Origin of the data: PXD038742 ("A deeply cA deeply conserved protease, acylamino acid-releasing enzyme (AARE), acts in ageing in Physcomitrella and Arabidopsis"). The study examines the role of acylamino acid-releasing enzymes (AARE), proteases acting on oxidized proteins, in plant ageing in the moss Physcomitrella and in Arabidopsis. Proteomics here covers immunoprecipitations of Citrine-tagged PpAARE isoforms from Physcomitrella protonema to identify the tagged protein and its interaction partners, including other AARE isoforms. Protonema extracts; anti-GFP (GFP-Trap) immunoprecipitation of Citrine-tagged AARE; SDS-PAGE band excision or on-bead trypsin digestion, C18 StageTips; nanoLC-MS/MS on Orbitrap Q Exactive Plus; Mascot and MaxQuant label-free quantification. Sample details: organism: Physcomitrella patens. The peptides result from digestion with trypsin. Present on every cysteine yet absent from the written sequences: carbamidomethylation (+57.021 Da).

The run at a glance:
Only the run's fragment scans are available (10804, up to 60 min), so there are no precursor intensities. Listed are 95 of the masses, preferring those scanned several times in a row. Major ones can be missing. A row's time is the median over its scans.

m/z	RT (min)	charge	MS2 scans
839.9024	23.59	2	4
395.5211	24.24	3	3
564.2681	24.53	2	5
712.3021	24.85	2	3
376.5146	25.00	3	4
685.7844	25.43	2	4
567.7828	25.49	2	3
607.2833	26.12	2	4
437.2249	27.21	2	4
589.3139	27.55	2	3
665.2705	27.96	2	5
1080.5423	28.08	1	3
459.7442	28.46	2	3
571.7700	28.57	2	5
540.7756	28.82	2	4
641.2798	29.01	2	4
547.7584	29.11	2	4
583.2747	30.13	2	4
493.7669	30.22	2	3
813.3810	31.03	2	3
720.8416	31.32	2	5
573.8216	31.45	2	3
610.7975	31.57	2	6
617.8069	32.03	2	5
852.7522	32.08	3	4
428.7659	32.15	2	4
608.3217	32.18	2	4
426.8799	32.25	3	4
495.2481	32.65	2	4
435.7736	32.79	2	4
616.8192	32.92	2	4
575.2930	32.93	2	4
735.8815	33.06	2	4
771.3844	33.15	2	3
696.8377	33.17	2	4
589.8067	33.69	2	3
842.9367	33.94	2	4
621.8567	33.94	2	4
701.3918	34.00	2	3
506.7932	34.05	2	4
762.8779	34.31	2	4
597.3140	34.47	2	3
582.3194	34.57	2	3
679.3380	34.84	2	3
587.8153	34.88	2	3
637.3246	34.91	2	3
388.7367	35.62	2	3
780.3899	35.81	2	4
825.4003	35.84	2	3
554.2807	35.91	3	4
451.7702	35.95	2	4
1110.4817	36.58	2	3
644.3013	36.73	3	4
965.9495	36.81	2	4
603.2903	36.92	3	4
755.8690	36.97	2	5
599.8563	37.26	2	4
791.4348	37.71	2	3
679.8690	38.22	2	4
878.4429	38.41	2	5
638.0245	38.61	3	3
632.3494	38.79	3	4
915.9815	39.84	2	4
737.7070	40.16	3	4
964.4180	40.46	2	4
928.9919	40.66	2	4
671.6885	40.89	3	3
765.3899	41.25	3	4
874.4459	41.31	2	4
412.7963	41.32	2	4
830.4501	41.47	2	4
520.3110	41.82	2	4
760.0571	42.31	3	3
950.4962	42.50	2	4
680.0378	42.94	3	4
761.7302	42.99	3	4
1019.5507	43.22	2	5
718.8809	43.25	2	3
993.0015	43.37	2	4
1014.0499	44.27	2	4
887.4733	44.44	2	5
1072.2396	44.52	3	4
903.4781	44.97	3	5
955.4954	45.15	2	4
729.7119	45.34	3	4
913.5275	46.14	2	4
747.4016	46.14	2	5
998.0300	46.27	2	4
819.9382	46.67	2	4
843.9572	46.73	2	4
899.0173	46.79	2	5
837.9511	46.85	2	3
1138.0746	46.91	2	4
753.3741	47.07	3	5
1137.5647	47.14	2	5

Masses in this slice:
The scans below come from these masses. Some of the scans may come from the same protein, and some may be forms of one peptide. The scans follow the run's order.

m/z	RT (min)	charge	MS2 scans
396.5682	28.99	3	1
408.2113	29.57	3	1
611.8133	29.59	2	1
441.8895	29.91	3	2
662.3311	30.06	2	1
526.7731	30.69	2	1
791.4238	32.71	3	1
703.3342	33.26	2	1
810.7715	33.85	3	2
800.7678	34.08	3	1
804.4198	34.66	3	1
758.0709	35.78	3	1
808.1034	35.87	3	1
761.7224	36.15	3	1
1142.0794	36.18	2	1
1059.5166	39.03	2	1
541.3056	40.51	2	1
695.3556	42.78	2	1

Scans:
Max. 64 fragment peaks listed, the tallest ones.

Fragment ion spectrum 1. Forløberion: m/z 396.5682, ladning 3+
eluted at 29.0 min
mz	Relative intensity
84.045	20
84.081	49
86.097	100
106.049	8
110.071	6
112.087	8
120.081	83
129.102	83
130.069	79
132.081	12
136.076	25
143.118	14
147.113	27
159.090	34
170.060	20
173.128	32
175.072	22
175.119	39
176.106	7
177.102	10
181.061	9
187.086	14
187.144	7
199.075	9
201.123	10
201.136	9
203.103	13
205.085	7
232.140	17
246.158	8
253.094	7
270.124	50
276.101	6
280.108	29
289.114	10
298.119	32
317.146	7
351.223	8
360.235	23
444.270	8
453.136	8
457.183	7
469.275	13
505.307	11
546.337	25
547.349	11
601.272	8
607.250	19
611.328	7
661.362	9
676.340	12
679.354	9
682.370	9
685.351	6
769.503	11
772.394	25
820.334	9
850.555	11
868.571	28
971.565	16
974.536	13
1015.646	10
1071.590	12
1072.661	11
Matches:
  DGFVIRKPQK	secure
Protein: Ribosomal protein L19 (PHYPA_020261, A9T000, Physcomitrium patens)
Labelled peaks: 147.11 (y1), 769.50 (y6), 868.57 (y7), 1015.65 (y8), 1072.66 (y9), 129.10 (y1-18), 84.05 (imm Q-17), 84.08 (imm K-17), 86.10 (imm L/I), 112.09 (imm R-17), 120.08 (imm F)

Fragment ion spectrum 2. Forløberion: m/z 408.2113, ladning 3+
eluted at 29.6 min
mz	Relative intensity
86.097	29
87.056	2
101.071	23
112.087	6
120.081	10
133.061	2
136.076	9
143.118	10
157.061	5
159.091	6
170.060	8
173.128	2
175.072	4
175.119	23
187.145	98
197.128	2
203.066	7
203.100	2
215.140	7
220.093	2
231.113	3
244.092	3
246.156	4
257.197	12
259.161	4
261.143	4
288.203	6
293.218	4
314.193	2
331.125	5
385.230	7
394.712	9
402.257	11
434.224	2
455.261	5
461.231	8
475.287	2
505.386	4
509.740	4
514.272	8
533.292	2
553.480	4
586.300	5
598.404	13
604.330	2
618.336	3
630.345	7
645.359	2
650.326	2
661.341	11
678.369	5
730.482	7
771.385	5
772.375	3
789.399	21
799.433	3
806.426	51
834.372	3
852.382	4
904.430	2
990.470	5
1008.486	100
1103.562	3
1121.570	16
Matches:
  TLSDQFEARR	secure
Protein: Ribosomal protein L19 (PHYPA_020261, A9T000, Physcomitrium patens)
Labelled peaks: 175.12 (y1), 402.26 (y3), 678.37 (y5), 806.43 (y6), 461.23 (y7(2+)), 1008.49 (y8), 1121.57 (y9), 215.14 (b2), 314.19 (y2-17), 385.23 (y3-17), 514.27 (y4-17), 661.34 (y5-17), 789.40 (y6-17), 394.71 (y6-18(2+)), 904.43 (y7-17), 990.47 (y8-18), 1103.56 (y9-18), 197.13 (b2-18), 187.15 (a2), 175.07 (SD-28 internal), 203.07 (SD internal), 244.09 (DQ internal), 331.13 (SDQ internal), 86.10 (imm L/I), 101.07 (imm Q), 112.09 (imm R-17), 120.08 (imm F)

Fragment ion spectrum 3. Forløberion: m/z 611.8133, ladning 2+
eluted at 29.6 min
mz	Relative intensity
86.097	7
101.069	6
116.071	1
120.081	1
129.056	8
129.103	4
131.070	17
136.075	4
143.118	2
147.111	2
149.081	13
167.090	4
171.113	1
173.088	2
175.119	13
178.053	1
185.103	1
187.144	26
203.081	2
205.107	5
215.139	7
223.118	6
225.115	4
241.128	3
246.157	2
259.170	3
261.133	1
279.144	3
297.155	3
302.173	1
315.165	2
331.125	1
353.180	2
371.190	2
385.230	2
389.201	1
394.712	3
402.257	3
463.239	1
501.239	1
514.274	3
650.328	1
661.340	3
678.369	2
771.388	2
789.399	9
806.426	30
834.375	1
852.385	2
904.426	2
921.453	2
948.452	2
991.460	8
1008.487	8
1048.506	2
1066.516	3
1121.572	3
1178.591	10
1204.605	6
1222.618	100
Same neutral mass as scan 2, in a different charge state and at about the same time. Shared peaks include scan 2's b2, y1, y3, y5, y6, y8 and y9.
Matches:
  TLSDQFEARR	secure
Protein: Ribosomal protein L19 (PHYPA_020261, A9T000, Physcomitrium patens)
Labelled peaks: 175.12 (y1), 402.26 (y3), 678.37 (y5), 806.43 (y6), 921.45 (y7), 1008.49 (y8), 1121.57 (y9), 215.14 (b2), 302.17 (b3), 1048.51 (b9), 385.23 (y3-17), 514.27 (y4-17), 661.34 (y5-17), 789.40 (y6-17), 394.71 (y6-18(2+)), 904.43 (y7-17), 991.46 (y8-17), 187.14 (a2), 1222.62 (p), 331.13 (SDQ internal), 86.10 (imm L/I), 120.08 (imm F)

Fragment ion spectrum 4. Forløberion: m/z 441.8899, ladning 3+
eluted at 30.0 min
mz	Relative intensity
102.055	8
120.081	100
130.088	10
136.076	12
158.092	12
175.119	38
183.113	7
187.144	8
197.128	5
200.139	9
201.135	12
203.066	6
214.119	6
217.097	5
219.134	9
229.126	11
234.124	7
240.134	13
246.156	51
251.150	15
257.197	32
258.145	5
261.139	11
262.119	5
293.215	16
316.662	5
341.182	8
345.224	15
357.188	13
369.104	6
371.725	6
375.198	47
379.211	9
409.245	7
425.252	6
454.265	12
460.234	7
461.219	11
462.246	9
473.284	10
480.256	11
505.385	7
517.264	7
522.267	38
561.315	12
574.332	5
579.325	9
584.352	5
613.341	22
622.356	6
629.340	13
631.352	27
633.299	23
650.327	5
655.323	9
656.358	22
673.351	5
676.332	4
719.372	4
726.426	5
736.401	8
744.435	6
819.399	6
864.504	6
Matches:
  EKTLSDQFEAR	secure
Protein: Ribosomal protein L19 (PHYPA_020261, A9T000, Physcomitrium patens)
Labelled peaks: 175.12 (y1), 246.16 (y2), 375.20 (y3), 522.27 (y4), 650.33 (y5), 258.15 (b2), 158.09 (y1-17), 357.19 (y3-18), 633.30 (y5-17), 316.66 (y5-18(2+)), 240.13 (b2-18), 341.18 (b3-18), 454.27 (b4-18), 102.06 (a1), 203.07 (SD internal), 120.08 (imm F)

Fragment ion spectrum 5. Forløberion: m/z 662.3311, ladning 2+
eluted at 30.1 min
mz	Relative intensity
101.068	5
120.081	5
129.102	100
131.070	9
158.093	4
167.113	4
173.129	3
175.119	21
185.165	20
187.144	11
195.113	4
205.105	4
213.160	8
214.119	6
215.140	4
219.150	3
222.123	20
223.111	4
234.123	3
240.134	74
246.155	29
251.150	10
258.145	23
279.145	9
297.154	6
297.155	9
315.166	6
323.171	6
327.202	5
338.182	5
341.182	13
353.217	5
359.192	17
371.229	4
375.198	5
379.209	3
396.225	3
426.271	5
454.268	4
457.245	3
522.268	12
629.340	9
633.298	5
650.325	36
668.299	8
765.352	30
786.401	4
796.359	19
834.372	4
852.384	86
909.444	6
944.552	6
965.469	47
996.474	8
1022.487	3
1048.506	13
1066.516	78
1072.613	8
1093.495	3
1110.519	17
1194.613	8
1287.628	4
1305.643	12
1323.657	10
Same neutral mass as scan 4, in a different charge state and at about the same time. The peaks in common include that scan's b2, y1, y2, y3, y4 and y5.
Matches:
  EKTLSDQFEAR	secure
Protein: Ribosomal protein L19 (PHYPA_020261, A9T000, Physcomitrium patens)
Labelled peaks: 175.12 (y1), 246.16 (y2), 375.20 (y3), 522.27 (y4), 650.33 (y5), 765.35 (y6), 852.38 (y7), 965.47 (y8), 1066.52 (y9), 1194.61 (y10), 258.15 (b2), 359.19 (b3), 158.09 (y1-17), 633.30 (y5-17), 834.37 (y7-18), 1048.51 (y9-18), 240.13 (b2-18), 341.18 (b3-18), 454.27 (b4-18), 1323.66 (p), 187.14 (TL-28 internal), 215.14 (TL internal), 120.08 (imm F)
Probable co-eluting peptide: VINSIQNSEYR (2+, m/z 661.84): 213.16 (b2), 327.20 (b3), 338.18 (y2), 668.30 (y5), 796.36 (y6), 909.44 (y7), 996.47 (y8), 1110.52 (y9)

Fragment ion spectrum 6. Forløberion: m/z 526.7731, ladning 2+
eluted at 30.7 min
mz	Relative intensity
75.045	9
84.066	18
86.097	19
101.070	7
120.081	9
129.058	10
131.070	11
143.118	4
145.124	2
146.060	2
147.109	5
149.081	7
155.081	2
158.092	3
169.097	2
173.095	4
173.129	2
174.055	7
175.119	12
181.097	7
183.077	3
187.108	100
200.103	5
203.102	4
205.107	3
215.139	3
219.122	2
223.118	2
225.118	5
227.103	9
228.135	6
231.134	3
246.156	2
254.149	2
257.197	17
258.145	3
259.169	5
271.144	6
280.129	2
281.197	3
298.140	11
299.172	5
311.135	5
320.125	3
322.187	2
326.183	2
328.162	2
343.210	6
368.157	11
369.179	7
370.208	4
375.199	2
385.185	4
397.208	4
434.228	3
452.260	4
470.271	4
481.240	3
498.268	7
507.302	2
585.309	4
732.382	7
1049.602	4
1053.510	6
Matches:
  QAQGIPEAAPA	secure
Protein: Ribosomal protein L19 (PHYPA_020261, A9T000, Physcomitrium patens)
Labelled peaks: 187.11 (y2), 258.15 (y3), 200.10 (b2), 328.16 (b3), 385.19 (b4), 498.27 (b5), 169.10 (y2-18), 183.08 (b2-17), 311.14 (b3-17), 368.16 (b4-17), 481.24 (b5-17), 101.07 (a1), 470.27 (a5), 280.13 (PEA-18 internal), 298.14 (PEA internal), 299.17 (QGI internal), 369.18 (PEAA internal), 370.21 (AQGI internal), 397.21 (GIPE internal), 86.10 (imm L/I)

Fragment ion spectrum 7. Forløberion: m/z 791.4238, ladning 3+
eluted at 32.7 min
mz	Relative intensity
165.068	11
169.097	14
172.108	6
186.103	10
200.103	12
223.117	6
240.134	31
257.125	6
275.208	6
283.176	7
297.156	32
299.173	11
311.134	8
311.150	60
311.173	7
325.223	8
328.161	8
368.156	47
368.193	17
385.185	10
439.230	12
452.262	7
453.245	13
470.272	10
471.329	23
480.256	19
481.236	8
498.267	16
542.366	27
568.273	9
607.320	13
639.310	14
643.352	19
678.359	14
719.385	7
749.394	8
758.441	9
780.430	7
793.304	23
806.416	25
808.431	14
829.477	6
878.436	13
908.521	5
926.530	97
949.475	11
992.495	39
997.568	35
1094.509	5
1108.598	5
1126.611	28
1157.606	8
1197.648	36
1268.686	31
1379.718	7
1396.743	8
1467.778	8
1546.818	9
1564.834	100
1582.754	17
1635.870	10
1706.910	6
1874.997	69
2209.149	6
Matches:
  QAQGIPAAAPAQAAEAPATDAPVKK	secure
Protein: a variant or close relative of Ribosomal protein L19 (PHYPA_020261, A9T000, Physcomitrium patens)
Labelled peaks: 275.21 (y2), 471.33 (y4), 542.37 (y5), 758.44 (y7), 829.48 (y8), 926.53 (y9), 997.57 (y10), 1126.61 (y11), 1197.65 (y12), 1268.69 (y13), 1396.74 (y14), 1467.78 (y15), 1564.83 (y16), 1635.87 (y17), 1706.91 (y18), 1875.00 (y20), 200.10 (b2), 328.16 (b3), 385.19 (b4), 498.27 (b5), 808.43 (b9), 908.52 (y9-18), 1108.60 (y11-18), 1379.72 (y14-17), 1546.82 (y16-18), 311.13 (b3-17), 368.16 (b4-17), 480.26 (b5-18), 481.24 (b5-17), 719.39 (b8-18), 1157.61 (b13-18), 172.11 (a2), 470.27 (a5), 169.10 (PA internal), 240.13 (PAA internal), 257.13 (AQG internal), 297.16 (PAQ internal), 299.17 (QGI internal), 311.17 (PAAA internal), 325.22 (PVK internal), 368.19 (APAQ internal), 439.23 (PAQAA internal), 568.27 (PAQAAE internal)

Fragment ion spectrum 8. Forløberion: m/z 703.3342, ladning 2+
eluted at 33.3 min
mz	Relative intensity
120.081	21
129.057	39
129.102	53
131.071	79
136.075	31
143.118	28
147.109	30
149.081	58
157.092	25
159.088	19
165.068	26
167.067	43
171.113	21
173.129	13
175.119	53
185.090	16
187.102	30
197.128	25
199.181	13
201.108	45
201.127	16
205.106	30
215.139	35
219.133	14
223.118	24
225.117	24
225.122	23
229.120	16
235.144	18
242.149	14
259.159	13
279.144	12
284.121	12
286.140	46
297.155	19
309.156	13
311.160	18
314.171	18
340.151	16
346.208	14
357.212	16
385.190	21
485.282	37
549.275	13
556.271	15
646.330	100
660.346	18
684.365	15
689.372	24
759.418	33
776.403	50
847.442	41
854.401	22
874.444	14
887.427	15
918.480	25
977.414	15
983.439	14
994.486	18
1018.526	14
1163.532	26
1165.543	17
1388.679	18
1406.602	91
Matches:
  ELDSSDLPPNYR	secure
Protein: HNH nuclease domain-containing protein (LOC112281936, A0A2K1KMM3, Physcomitrium patens)
Labelled peaks: 175.12 (y1), 549.28 (y4), 646.33 (y5), 759.42 (y6), 874.44 (y7), 1163.53 (y10), 225.12 (b2-18), 340.15 (b3-18), 215.14 (a2), 136.08 (imm Y)

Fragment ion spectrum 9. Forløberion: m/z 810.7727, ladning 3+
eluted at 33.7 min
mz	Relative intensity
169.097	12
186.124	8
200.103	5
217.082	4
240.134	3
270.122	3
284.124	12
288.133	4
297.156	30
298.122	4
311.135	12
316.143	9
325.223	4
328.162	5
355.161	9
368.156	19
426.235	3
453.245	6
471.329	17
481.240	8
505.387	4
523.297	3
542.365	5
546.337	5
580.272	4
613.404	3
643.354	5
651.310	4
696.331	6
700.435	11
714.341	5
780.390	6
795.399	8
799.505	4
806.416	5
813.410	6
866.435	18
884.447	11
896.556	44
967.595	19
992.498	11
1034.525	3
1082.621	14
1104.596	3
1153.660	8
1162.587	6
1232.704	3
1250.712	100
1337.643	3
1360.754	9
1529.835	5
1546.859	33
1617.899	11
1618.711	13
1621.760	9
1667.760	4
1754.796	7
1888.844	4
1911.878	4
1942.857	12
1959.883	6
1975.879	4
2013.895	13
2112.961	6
Matches:
  QAQGISEVAPAQPADAPVSAAPVKK	secure
Protein: a variant or close relative of Ribosomal protein L19 (PHYPA_020261, A9T000, Physcomitrium patens)
Labelled peaks: 471.33 (y4), 542.37 (y5), 613.40 (y6), 700.44 (y7), 799.51 (y8), 896.56 (y9), 967.60 (y10), 1082.62 (y11), 1153.66 (y12), 1250.71 (y13), 1546.86 (y16), 1617.90 (y17), 200.10 (b2), 328.16 (b3), 714.34 (b7), 813.41 (b8), 884.45 (b9), 1232.70 (y13-18), 1360.75 (y14-18), 1529.84 (y16-17), 311.14 (b3-17), 368.16 (b4-17), 481.24 (b5-17), 696.33 (b7-18), 795.40 (b8-18), 866.44 (b9-18), 1034.53 (b11-18), 1162.59 (b12-18), 169.10 (AP internal), 217.08 (SE internal), 240.13 (APA internal), 284.12 (PAD internal), 297.16 (PAQ internal), 325.22 (PVK internal), 355.16 (PADA internal), 426.24 (PVSAA internal), 580.27 (PAQPAD internal)

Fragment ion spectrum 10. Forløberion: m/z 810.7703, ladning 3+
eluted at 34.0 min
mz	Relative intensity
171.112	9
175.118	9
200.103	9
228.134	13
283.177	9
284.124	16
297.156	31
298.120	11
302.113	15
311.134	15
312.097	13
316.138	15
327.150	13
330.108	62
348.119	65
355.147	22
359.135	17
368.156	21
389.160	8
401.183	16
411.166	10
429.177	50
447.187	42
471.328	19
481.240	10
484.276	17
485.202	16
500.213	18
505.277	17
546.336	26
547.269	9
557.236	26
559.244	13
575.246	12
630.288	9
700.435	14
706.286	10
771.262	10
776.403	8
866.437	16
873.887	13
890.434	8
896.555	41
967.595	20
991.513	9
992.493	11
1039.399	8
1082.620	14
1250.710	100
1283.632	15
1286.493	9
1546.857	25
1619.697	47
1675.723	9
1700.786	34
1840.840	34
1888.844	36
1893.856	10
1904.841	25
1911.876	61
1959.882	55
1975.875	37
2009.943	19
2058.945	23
The same precursor as scan 9 and at about the same time. Recurring here: that scan's b2, y4, y7, y9, y10, y11, y13 and y16.
Matches:
  QAQGISEVAPAQPADAPVSAAPVKK	probable
Protein: a variant or close relative of Ribosomal protein L19 (PHYPA_020261, A9T000, Physcomitrium patens)
Labelled peaks: 471.33 (y4), 700.44 (y7), 896.56 (y9), 967.60 (y10), 1082.62 (y11), 1250.71 (y13), 1546.86 (y16), 200.10 (b2), 311.13 (b3-17), 368.16 (b4-17), 481.24 (b5-17), 866.44 (b9-18), 284.12 (PAD internal), 297.16 (PAQ internal)

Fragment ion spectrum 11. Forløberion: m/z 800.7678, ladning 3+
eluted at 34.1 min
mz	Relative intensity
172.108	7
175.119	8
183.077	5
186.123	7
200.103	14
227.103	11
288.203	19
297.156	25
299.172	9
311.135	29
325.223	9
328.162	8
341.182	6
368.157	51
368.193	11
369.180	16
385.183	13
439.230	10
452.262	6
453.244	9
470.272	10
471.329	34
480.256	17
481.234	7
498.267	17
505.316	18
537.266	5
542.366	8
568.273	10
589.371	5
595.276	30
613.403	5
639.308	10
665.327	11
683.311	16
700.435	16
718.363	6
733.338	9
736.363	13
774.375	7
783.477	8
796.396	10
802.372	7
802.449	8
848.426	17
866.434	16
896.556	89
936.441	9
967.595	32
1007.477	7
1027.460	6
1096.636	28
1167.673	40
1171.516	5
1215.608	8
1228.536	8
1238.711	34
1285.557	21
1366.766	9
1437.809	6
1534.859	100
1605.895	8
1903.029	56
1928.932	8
Relative to scan 6, the neutral mass is about 1347.75 Da heavier. Shared peaks include scan 6's b2, b3, b4 and b5. Moved by the same mass: that scan's y2 to 1534.86 (y16 here), y3 to 1605.90 (y17 here).
Matches:
  QAQGIPEAAPAQAAEAPVSAAPVKK	secure
Protein: Ribosomal protein L19 (PHYPA_020261, A9T000, Physcomitrium patens)
Labelled peaks: 471.33 (y4), 542.37 (y5), 613.40 (y6), 700.44 (y7), 896.56 (y9), 967.60 (y10), 1096.64 (y11), 1167.67 (y12), 1238.71 (y13), 1366.77 (y14), 1437.81 (y15), 1534.86 (y16), 1605.90 (y17), 1903.03 (y20), 200.10 (b2), 328.16 (b3), 385.18 (b4), 498.27 (b5), 866.43 (b9), 183.08 (b2-17), 311.14 (b3-17), 368.16 (b4-17), 480.26 (b5-18), 848.43 (b9-18), 1215.61 (b13-18), 172.11 (a2), 470.27 (a5), 227.10 (PE internal), 297.16 (PAQ internal), 299.17 (QGI internal), 325.22 (PVK internal), 368.19 (APAQ internal), 369.18 (PEAA internal), 439.23 (PAQAA internal), 537.27 (PEAAPA internal), 568.27 (PAQAAE internal)
Probable co-eluting peptide: ISIGGGSCAISGGYGSR (2+, m/z 799.88): 175.12 (y1), 683.31 (y7), 796.40 (y8), 1027.46 (y10), 1171.52 (y12), 1228.54 (y13), 1285.56 (y14)

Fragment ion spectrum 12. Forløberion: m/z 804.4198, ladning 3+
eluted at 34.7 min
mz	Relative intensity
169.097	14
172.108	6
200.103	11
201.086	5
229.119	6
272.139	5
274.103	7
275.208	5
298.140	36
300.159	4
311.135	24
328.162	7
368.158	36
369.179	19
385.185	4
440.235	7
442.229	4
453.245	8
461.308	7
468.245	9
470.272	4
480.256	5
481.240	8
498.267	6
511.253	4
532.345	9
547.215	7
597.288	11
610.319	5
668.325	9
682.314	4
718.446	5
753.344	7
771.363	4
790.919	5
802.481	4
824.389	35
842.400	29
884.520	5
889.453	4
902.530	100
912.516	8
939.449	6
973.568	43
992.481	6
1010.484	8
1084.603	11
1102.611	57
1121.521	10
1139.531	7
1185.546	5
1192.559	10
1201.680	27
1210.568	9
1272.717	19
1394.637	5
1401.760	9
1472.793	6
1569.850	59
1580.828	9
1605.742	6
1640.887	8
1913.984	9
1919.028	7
Matches:
  QAQGISDAAPAEAVEAPSSVASVKK	secure
Protein: a variant or close relative of Ribosomal protein L19 (PHYPA_020261, A9T000, Physcomitrium patens)
Labelled peaks: 275.21 (y2), 461.31 (y4), 532.35 (y5), 718.45 (y7), 902.53 (y9), 973.57 (y10), 1102.61 (y11), 1201.68 (y12), 1272.72 (y13), 1401.76 (y14), 1472.79 (y15), 1569.85 (y16), 1640.89 (y17), 1913.98 (y20), 200.10 (b2), 328.16 (b3), 385.19 (b4), 498.27 (b5), 771.36 (b8), 842.40 (b9), 939.45 (b10), 1010.48 (b11), 1139.53 (b12), 1210.57 (b13), 884.52 (y9-18), 1084.60 (y11-18), 311.14 (b3-17), 368.16 (b4-17), 480.26 (b5-18), 481.24 (b5-17), 682.31 (b7-18), 824.39 (b9-18), 992.48 (b11-18), 1121.52 (b12-18), 1192.56 (b13-18), 172.11 (a2), 470.27 (a5), 169.10 (AP internal), 201.09 (AE internal), 229.12 (VE internal), 274.10 (SDA internal), 298.14 (PAE internal), 369.18 (APAE internal), 442.23 (PSSVA internal), 468.25 (PAEAV internal), 597.29 (PAEAVE internal)

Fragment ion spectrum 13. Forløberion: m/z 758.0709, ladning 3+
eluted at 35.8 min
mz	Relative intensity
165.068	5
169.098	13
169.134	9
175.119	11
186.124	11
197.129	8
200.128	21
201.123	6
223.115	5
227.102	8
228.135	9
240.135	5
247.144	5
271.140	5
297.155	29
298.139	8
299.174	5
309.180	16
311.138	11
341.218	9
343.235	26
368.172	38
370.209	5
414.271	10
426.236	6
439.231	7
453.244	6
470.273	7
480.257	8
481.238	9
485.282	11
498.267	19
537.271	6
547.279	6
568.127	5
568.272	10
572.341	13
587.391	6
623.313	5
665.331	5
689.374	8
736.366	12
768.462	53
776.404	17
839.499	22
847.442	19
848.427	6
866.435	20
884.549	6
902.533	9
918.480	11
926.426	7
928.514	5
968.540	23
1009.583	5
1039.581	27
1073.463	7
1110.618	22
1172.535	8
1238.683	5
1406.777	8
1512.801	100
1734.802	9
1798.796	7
Compared with scan 11, the neutral mass is about 128.09 Da lighter. Shared peaks include that scan's b5 and b9. Shifted by that mass: scan 11's y4 to 343.24 (y3 here), y5 to 414.27 (y4 here), y7 to 572.34 (y6 here), y9 to 768.46 (y8 here), y10 to 839.50 (y9 here).
Matches:
  QAQGIPEAAPAQAAEAPVSAAPVK	probable
Protein: Ribosomal protein L19 (PHYPA_020261, A9T000, Physcomitrium patens)
Labelled peaks: 343.24 (y3), 414.27 (y4), 572.34 (y6), 768.46 (y8), 839.50 (y9), 968.54 (y10), 1039.58 (y11), 1110.62 (y12), 1238.68 (y13), 1406.78 (y15), 498.27 (b5), 866.44 (b9), 311.14 (b3-17), 480.26 (b5-18), 481.24 (b5-17), 848.43 (b9-18), 470.27 (a5), 240.14 (AAP internal), 271.14 (AQA internal), 297.16 (PAQ internal), 298.14 (PEA internal), 299.17 (QGI internal), 370.21 (AQGI internal), 426.24 (PVSAA internal), 439.23 (PAQAA internal), 537.27 (PEAAPA internal), 568.27 (PAQAAE internal)

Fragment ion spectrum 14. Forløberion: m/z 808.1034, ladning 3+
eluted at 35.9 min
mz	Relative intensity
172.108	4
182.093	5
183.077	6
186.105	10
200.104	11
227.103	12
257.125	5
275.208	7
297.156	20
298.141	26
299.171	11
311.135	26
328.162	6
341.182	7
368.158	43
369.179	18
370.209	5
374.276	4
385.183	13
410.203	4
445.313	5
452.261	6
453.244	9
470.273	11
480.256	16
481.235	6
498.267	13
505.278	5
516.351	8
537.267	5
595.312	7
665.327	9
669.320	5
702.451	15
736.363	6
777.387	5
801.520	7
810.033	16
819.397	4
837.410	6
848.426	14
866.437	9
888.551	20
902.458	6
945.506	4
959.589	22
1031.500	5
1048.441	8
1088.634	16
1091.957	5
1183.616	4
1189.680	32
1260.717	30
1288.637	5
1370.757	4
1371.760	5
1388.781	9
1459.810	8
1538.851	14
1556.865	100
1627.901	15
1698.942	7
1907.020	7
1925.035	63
Against scan 6, this peptide measures about 1369.76 Da heavier. Shared peaks include scan 6's b2, b3, b4 and b5. Shifted by that mass: scan 6's y2 to 1556.87 (y16 here), y3 to 1627.90 (y17 here).
Matches:
  QAQGIPEAAPAQATEASVSVAAVKK	secure
Protein: a variant or close relative of Ribosomal protein L19 (PHYPA_020261, A9T000, Physcomitrium patens)
Labelled peaks: 275.21 (y2), 374.28 (y3), 445.31 (y4), 516.35 (y5), 702.45 (y7), 801.52 (y8), 888.55 (y9), 959.59 (y10), 1088.63 (y11), 1189.68 (y12), 1260.72 (y13), 1388.78 (y14), 1459.81 (y15), 1556.87 (y16), 1627.90 (y17), 1698.94 (y18), 1925.04 (y20), 200.10 (b2), 328.16 (b3), 385.18 (b4), 498.27 (b5), 866.44 (b9), 1370.76 (y14-18), 1371.76 (y14-17), 1538.85 (y16-18), 1907.02 (y20-18), 182.09 (b2-18), 183.08 (b2-17), 311.14 (b3-17), 368.16 (b4-17), 480.26 (b5-18), 777.39 (b8-18), 848.43 (b9-18), 172.11 (a2), 470.27 (a5), 227.10 (PE internal), 257.13 (AQG internal), 297.16 (PAQ internal), 298.14 (PEA internal), 299.17 (QGI internal), 369.18 (PEAA internal), 370.21 (AQGI internal), 537.27 (PEAAPA internal)

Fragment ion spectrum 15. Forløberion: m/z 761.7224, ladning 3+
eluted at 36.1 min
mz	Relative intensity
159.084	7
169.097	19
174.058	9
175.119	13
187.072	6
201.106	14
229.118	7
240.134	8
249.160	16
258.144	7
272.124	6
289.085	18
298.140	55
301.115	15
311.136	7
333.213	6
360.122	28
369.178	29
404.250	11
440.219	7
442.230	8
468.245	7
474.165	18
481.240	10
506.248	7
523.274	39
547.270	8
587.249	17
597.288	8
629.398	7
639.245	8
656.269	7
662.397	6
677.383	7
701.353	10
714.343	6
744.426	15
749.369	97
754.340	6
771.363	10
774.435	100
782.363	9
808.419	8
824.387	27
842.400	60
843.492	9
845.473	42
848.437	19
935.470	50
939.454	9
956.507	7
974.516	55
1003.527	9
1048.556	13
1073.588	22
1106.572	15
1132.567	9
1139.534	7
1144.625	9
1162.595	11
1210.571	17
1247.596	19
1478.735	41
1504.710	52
Against scan 12, the neutral mass is about 128.09 Da lighter. The peaks in common include scan 12's b8, b9, b10, b12 and b13. Shifted by that mass: that scan's y4 to 333.21 (y3 here), y5 to 404.25 (y4 here), y9 to 774.44 (y8 here), y10 to 845.47 (y9 here), y11 to 974.52 (y10 here).
Matches:
  QAQGISDAAPAEAVEAPSSVASVK	probable
Protein: a variant or close relative of Ribosomal protein L19 (PHYPA_020261, A9T000, Physcomitrium patens)
Labelled peaks: 333.21 (y3), 404.25 (y4), 677.38 (y7), 774.44 (y8), 845.47 (y9), 974.52 (y10), 1073.59 (y11), 1144.63 (y12), 771.36 (b8), 842.40 (b9), 939.45 (b10), 1139.53 (b12), 1210.57 (b13), 956.51 (y10-18), 311.14 (b3-17), 481.24 (b5-17), 754.34 (b8-17), 824.39 (b9-18), 240.13 (AAP internal), 258.14 (GIS internal), 272.12 (AEA internal), 298.14 (PAE internal), 369.18 (APAE internal), 442.23 (PSSVA internal), 468.25 (PAEAV internal), 597.29 (PAEAVE internal)

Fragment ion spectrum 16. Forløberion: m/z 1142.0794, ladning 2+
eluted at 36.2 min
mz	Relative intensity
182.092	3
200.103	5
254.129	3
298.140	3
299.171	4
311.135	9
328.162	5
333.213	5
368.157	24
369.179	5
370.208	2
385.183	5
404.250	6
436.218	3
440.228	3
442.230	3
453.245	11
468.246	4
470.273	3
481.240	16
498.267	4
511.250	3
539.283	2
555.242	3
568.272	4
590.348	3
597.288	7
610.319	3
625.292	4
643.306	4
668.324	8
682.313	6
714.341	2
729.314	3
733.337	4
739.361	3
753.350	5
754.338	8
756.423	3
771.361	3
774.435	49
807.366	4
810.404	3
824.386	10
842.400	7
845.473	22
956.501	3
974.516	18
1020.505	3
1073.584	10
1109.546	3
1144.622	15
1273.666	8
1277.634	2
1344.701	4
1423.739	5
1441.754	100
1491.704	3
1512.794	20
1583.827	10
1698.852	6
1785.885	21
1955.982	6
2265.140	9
The same neutral mass as scan 15, in a different charge state and at about the same time. Shared peaks include scan 15's b9, y3, y4, y8, y9, y10, y11 and y12.
Matches:
  QAQGISDAAPAEAVEAPSSVASVK	secure
Protein: a variant or close relative of Ribosomal protein L19 (PHYPA_020261, A9T000, Physcomitrium patens)
Labelled peaks: 333.21 (y3), 404.25 (y4), 590.35 (y6), 774.44 (y8), 845.47 (y9), 974.52 (y10), 1073.58 (y11), 1144.62 (y12), 1273.67 (y13), 1344.70 (y14), 1441.75 (y15), 1512.79 (y16), 1583.83 (y17), 1698.85 (y18), 1785.89 (y19), 1955.98 (y21), 200.10 (b2), 328.16 (b3), 385.18 (b4), 498.27 (b5), 771.36 (b8), 842.40 (b9), 756.42 (y8-18), 956.50 (y10-18), 1423.74 (y15-18), 182.09 (b2-18), 311.14 (b3-17), 368.16 (b4-17), 481.24 (b5-17), 568.27 (b6-17), 682.31 (b7-18), 753.35 (b8-18), 754.34 (b8-17), 824.39 (b9-18), 1491.70 (b16-18), 470.27 (a5), 298.14 (PAE internal), 299.17 (QGI internal), 369.18 (APAE internal), 370.21 (AQGI internal), 442.23 (PSSVA internal), 468.25 (PAEAV internal), 597.29 (PAEAVE internal)

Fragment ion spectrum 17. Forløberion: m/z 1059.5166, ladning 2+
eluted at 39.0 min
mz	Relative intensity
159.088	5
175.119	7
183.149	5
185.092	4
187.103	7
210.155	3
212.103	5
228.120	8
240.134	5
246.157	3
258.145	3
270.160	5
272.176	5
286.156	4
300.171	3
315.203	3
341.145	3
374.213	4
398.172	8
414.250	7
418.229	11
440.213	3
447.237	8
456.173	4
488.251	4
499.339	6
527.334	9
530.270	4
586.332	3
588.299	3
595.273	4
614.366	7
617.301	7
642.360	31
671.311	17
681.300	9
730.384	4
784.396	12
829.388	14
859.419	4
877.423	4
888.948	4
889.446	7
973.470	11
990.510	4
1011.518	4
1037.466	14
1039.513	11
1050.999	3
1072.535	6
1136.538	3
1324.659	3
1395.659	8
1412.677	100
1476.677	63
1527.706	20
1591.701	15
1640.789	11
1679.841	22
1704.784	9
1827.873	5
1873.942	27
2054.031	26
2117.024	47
Matches:
  KVWLDPNEVNEISM[+15.9949]ANSR	secure
Protein: Ribosomal protein L19 (PHYPA_020261, A9T000, Physcomitrium patens)
Labelled peaks: 175.12 (y1), 681.30 (y6), 1037.47 (y9), 1136.54 (y10), 1476.68 (y13), 1591.70 (y14), 1704.78 (y15), 414.25 (b3), 527.33 (b4), 642.36 (b5), 1324.66 (b11), 530.27 (y5-64), 617.30 (y6-64), 730.38 (y7-64), 973.47 (y9-64), 1072.54 (y10-64), 1412.68 (y13-64), 1527.71 (y14-64), 1640.79 (y15-64), 499.34 (a4), 614.37 (a5), 1051.00 (p-17(2+)), 341.15 (PNE internal), 440.21 (LDPN internal), 456.17 (DPNE internal)

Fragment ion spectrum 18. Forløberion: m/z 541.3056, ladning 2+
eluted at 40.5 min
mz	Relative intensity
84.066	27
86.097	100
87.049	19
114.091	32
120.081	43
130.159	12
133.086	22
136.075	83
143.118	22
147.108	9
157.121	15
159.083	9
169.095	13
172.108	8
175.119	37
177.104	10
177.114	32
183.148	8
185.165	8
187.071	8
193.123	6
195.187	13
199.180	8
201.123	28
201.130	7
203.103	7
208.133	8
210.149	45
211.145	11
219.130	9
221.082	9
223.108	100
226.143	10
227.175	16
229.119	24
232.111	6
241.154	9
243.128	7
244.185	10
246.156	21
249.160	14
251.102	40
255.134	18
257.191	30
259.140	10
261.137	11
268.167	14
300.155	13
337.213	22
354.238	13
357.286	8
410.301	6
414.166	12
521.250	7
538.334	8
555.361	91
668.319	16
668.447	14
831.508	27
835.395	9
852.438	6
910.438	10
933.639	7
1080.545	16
Matches:
  SYYIPAVLR	secure
Protein: HNH nuclease domain-containing protein (LOC112281936, A0A2K1KMM3, Physcomitrium patens)
Labelled peaks: 175.12 (y1), 555.36 (y5), 668.45 (y6), 831.51 (y7), 251.10 (b2), 414.17 (b3), 538.33 (y5-17), 223.11 (a2), 268.17 (PAV internal), 86.10 (imm L/I), 136.08 (imm Y)

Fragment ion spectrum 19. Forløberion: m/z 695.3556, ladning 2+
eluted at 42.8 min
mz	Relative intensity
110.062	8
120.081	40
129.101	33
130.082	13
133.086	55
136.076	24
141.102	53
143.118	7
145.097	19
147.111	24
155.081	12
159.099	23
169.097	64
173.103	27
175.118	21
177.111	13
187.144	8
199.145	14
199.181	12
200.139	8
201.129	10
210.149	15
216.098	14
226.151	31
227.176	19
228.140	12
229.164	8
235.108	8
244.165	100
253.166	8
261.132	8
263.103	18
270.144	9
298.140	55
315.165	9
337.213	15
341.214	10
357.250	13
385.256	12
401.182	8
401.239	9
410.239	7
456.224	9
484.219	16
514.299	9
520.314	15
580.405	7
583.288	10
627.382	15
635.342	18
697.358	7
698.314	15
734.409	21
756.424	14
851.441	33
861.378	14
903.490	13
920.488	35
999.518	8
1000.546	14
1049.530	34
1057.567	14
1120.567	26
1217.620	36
Matches:
  ATPAEWVDYLPK	secure
Protein: HNH nuclease domain-containing protein (LOC112281936, A0A2K1KMM3, Physcomitrium patens)
Labelled peaks: 147.11 (y1), 244.17 (y2), 357.25 (y3), 520.31 (y4), 635.34 (y5), 734.41 (y6), 920.49 (y7), 1049.53 (y8), 1120.57 (y9), 1217.62 (y10), 270.14 (b3), 129.10 (y1-18), 155.08 (b2-18), 145.10 (a2), 298.14 (PAE internal), 401.18 (WVD internal), 484.22 (PAEW internal), 583.29 (PAEWV internal), 698.31 (PAEWVD internal), 136.08 (imm Y)

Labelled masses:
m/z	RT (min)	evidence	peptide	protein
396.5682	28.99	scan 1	DGFVIRKPQK	Ribosomal protein L19 (A9T000)
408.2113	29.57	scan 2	TLSDQFEARR	Ribosomal protein L19 (A9T000)
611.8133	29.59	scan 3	TLSDQFEARR	Ribosomal protein L19 (A9T000)
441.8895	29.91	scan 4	EKTLSDQFEAR	Ribosomal protein L19 (A9T000)
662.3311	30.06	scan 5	EKTLSDQFEAR	Ribosomal protein L19 (A9T000)
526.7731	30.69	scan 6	QAQGIPEAAPA	Ribosomal protein L19 (A9T000)
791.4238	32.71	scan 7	QAQGIPAAAPAQAAEAPATDAPVKK	a variant or close relative of Ribosomal protein L19 (A9T000)
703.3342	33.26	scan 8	ELDSSDLPPNYR	HNH nuclease domain-containing protein (A0A2K1KMM3)
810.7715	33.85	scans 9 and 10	QAQGISEVAPAQPADAPVSAAPVKK	a variant or close relative of Ribosomal protein L19 (A9T000)
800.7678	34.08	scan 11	QAQGIPEAAPAQAAEAPVSAAPVKK	Ribosomal protein L19 (A9T000)
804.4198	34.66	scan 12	QAQGISDAAPAEAVEAPSSVASVKK	a variant or close relative of Ribosomal protein L19 (A9T000)
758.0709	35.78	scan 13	QAQGIPEAAPAQAAEAPVSAAPVK	Ribosomal protein L19 (A9T000)
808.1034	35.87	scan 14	QAQGIPEAAPAQATEASVSVAAVKK	a variant or close relative of Ribosomal protein L19 (A9T000)
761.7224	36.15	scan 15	QAQGISDAAPAEAVEAPSSVASVK	a variant or close relative of Ribosomal protein L19 (A9T000)
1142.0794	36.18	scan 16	QAQGISDAAPAEAVEAPSSVASVK	a variant or close relative of Ribosomal protein L19 (A9T000)
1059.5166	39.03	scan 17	KVWLDPNEVNEISM[+15.9949]ANSR	Ribosomal protein L19 (A9T000)
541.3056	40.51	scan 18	SYYIPAVLR	HNH nuclease domain-containing protein (A0A2K1KMM3)
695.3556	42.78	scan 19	ATPAEWVDYLPK	HNH nuclease domain-containing protein (A0A2K1KMM3)

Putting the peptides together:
- Scans 1, 2, 3, 4, 5, 6, 7, 9, 10, 11, 12, 13, 14, 15, 16 and 17: 12 peptides of Ribosomal protein L19 (PHYPA_020261, A9T000, Physcomitrium patens) or of its close relatives.
- Scans 8, 18 and 19: 3 peptides of HNH nuclease domain-containing protein (LOC112281936, A0A2K1KMM3, Physcomitrium patens). These scans cover residues 178-186, 277-288 and 298-309 of its 314 residues.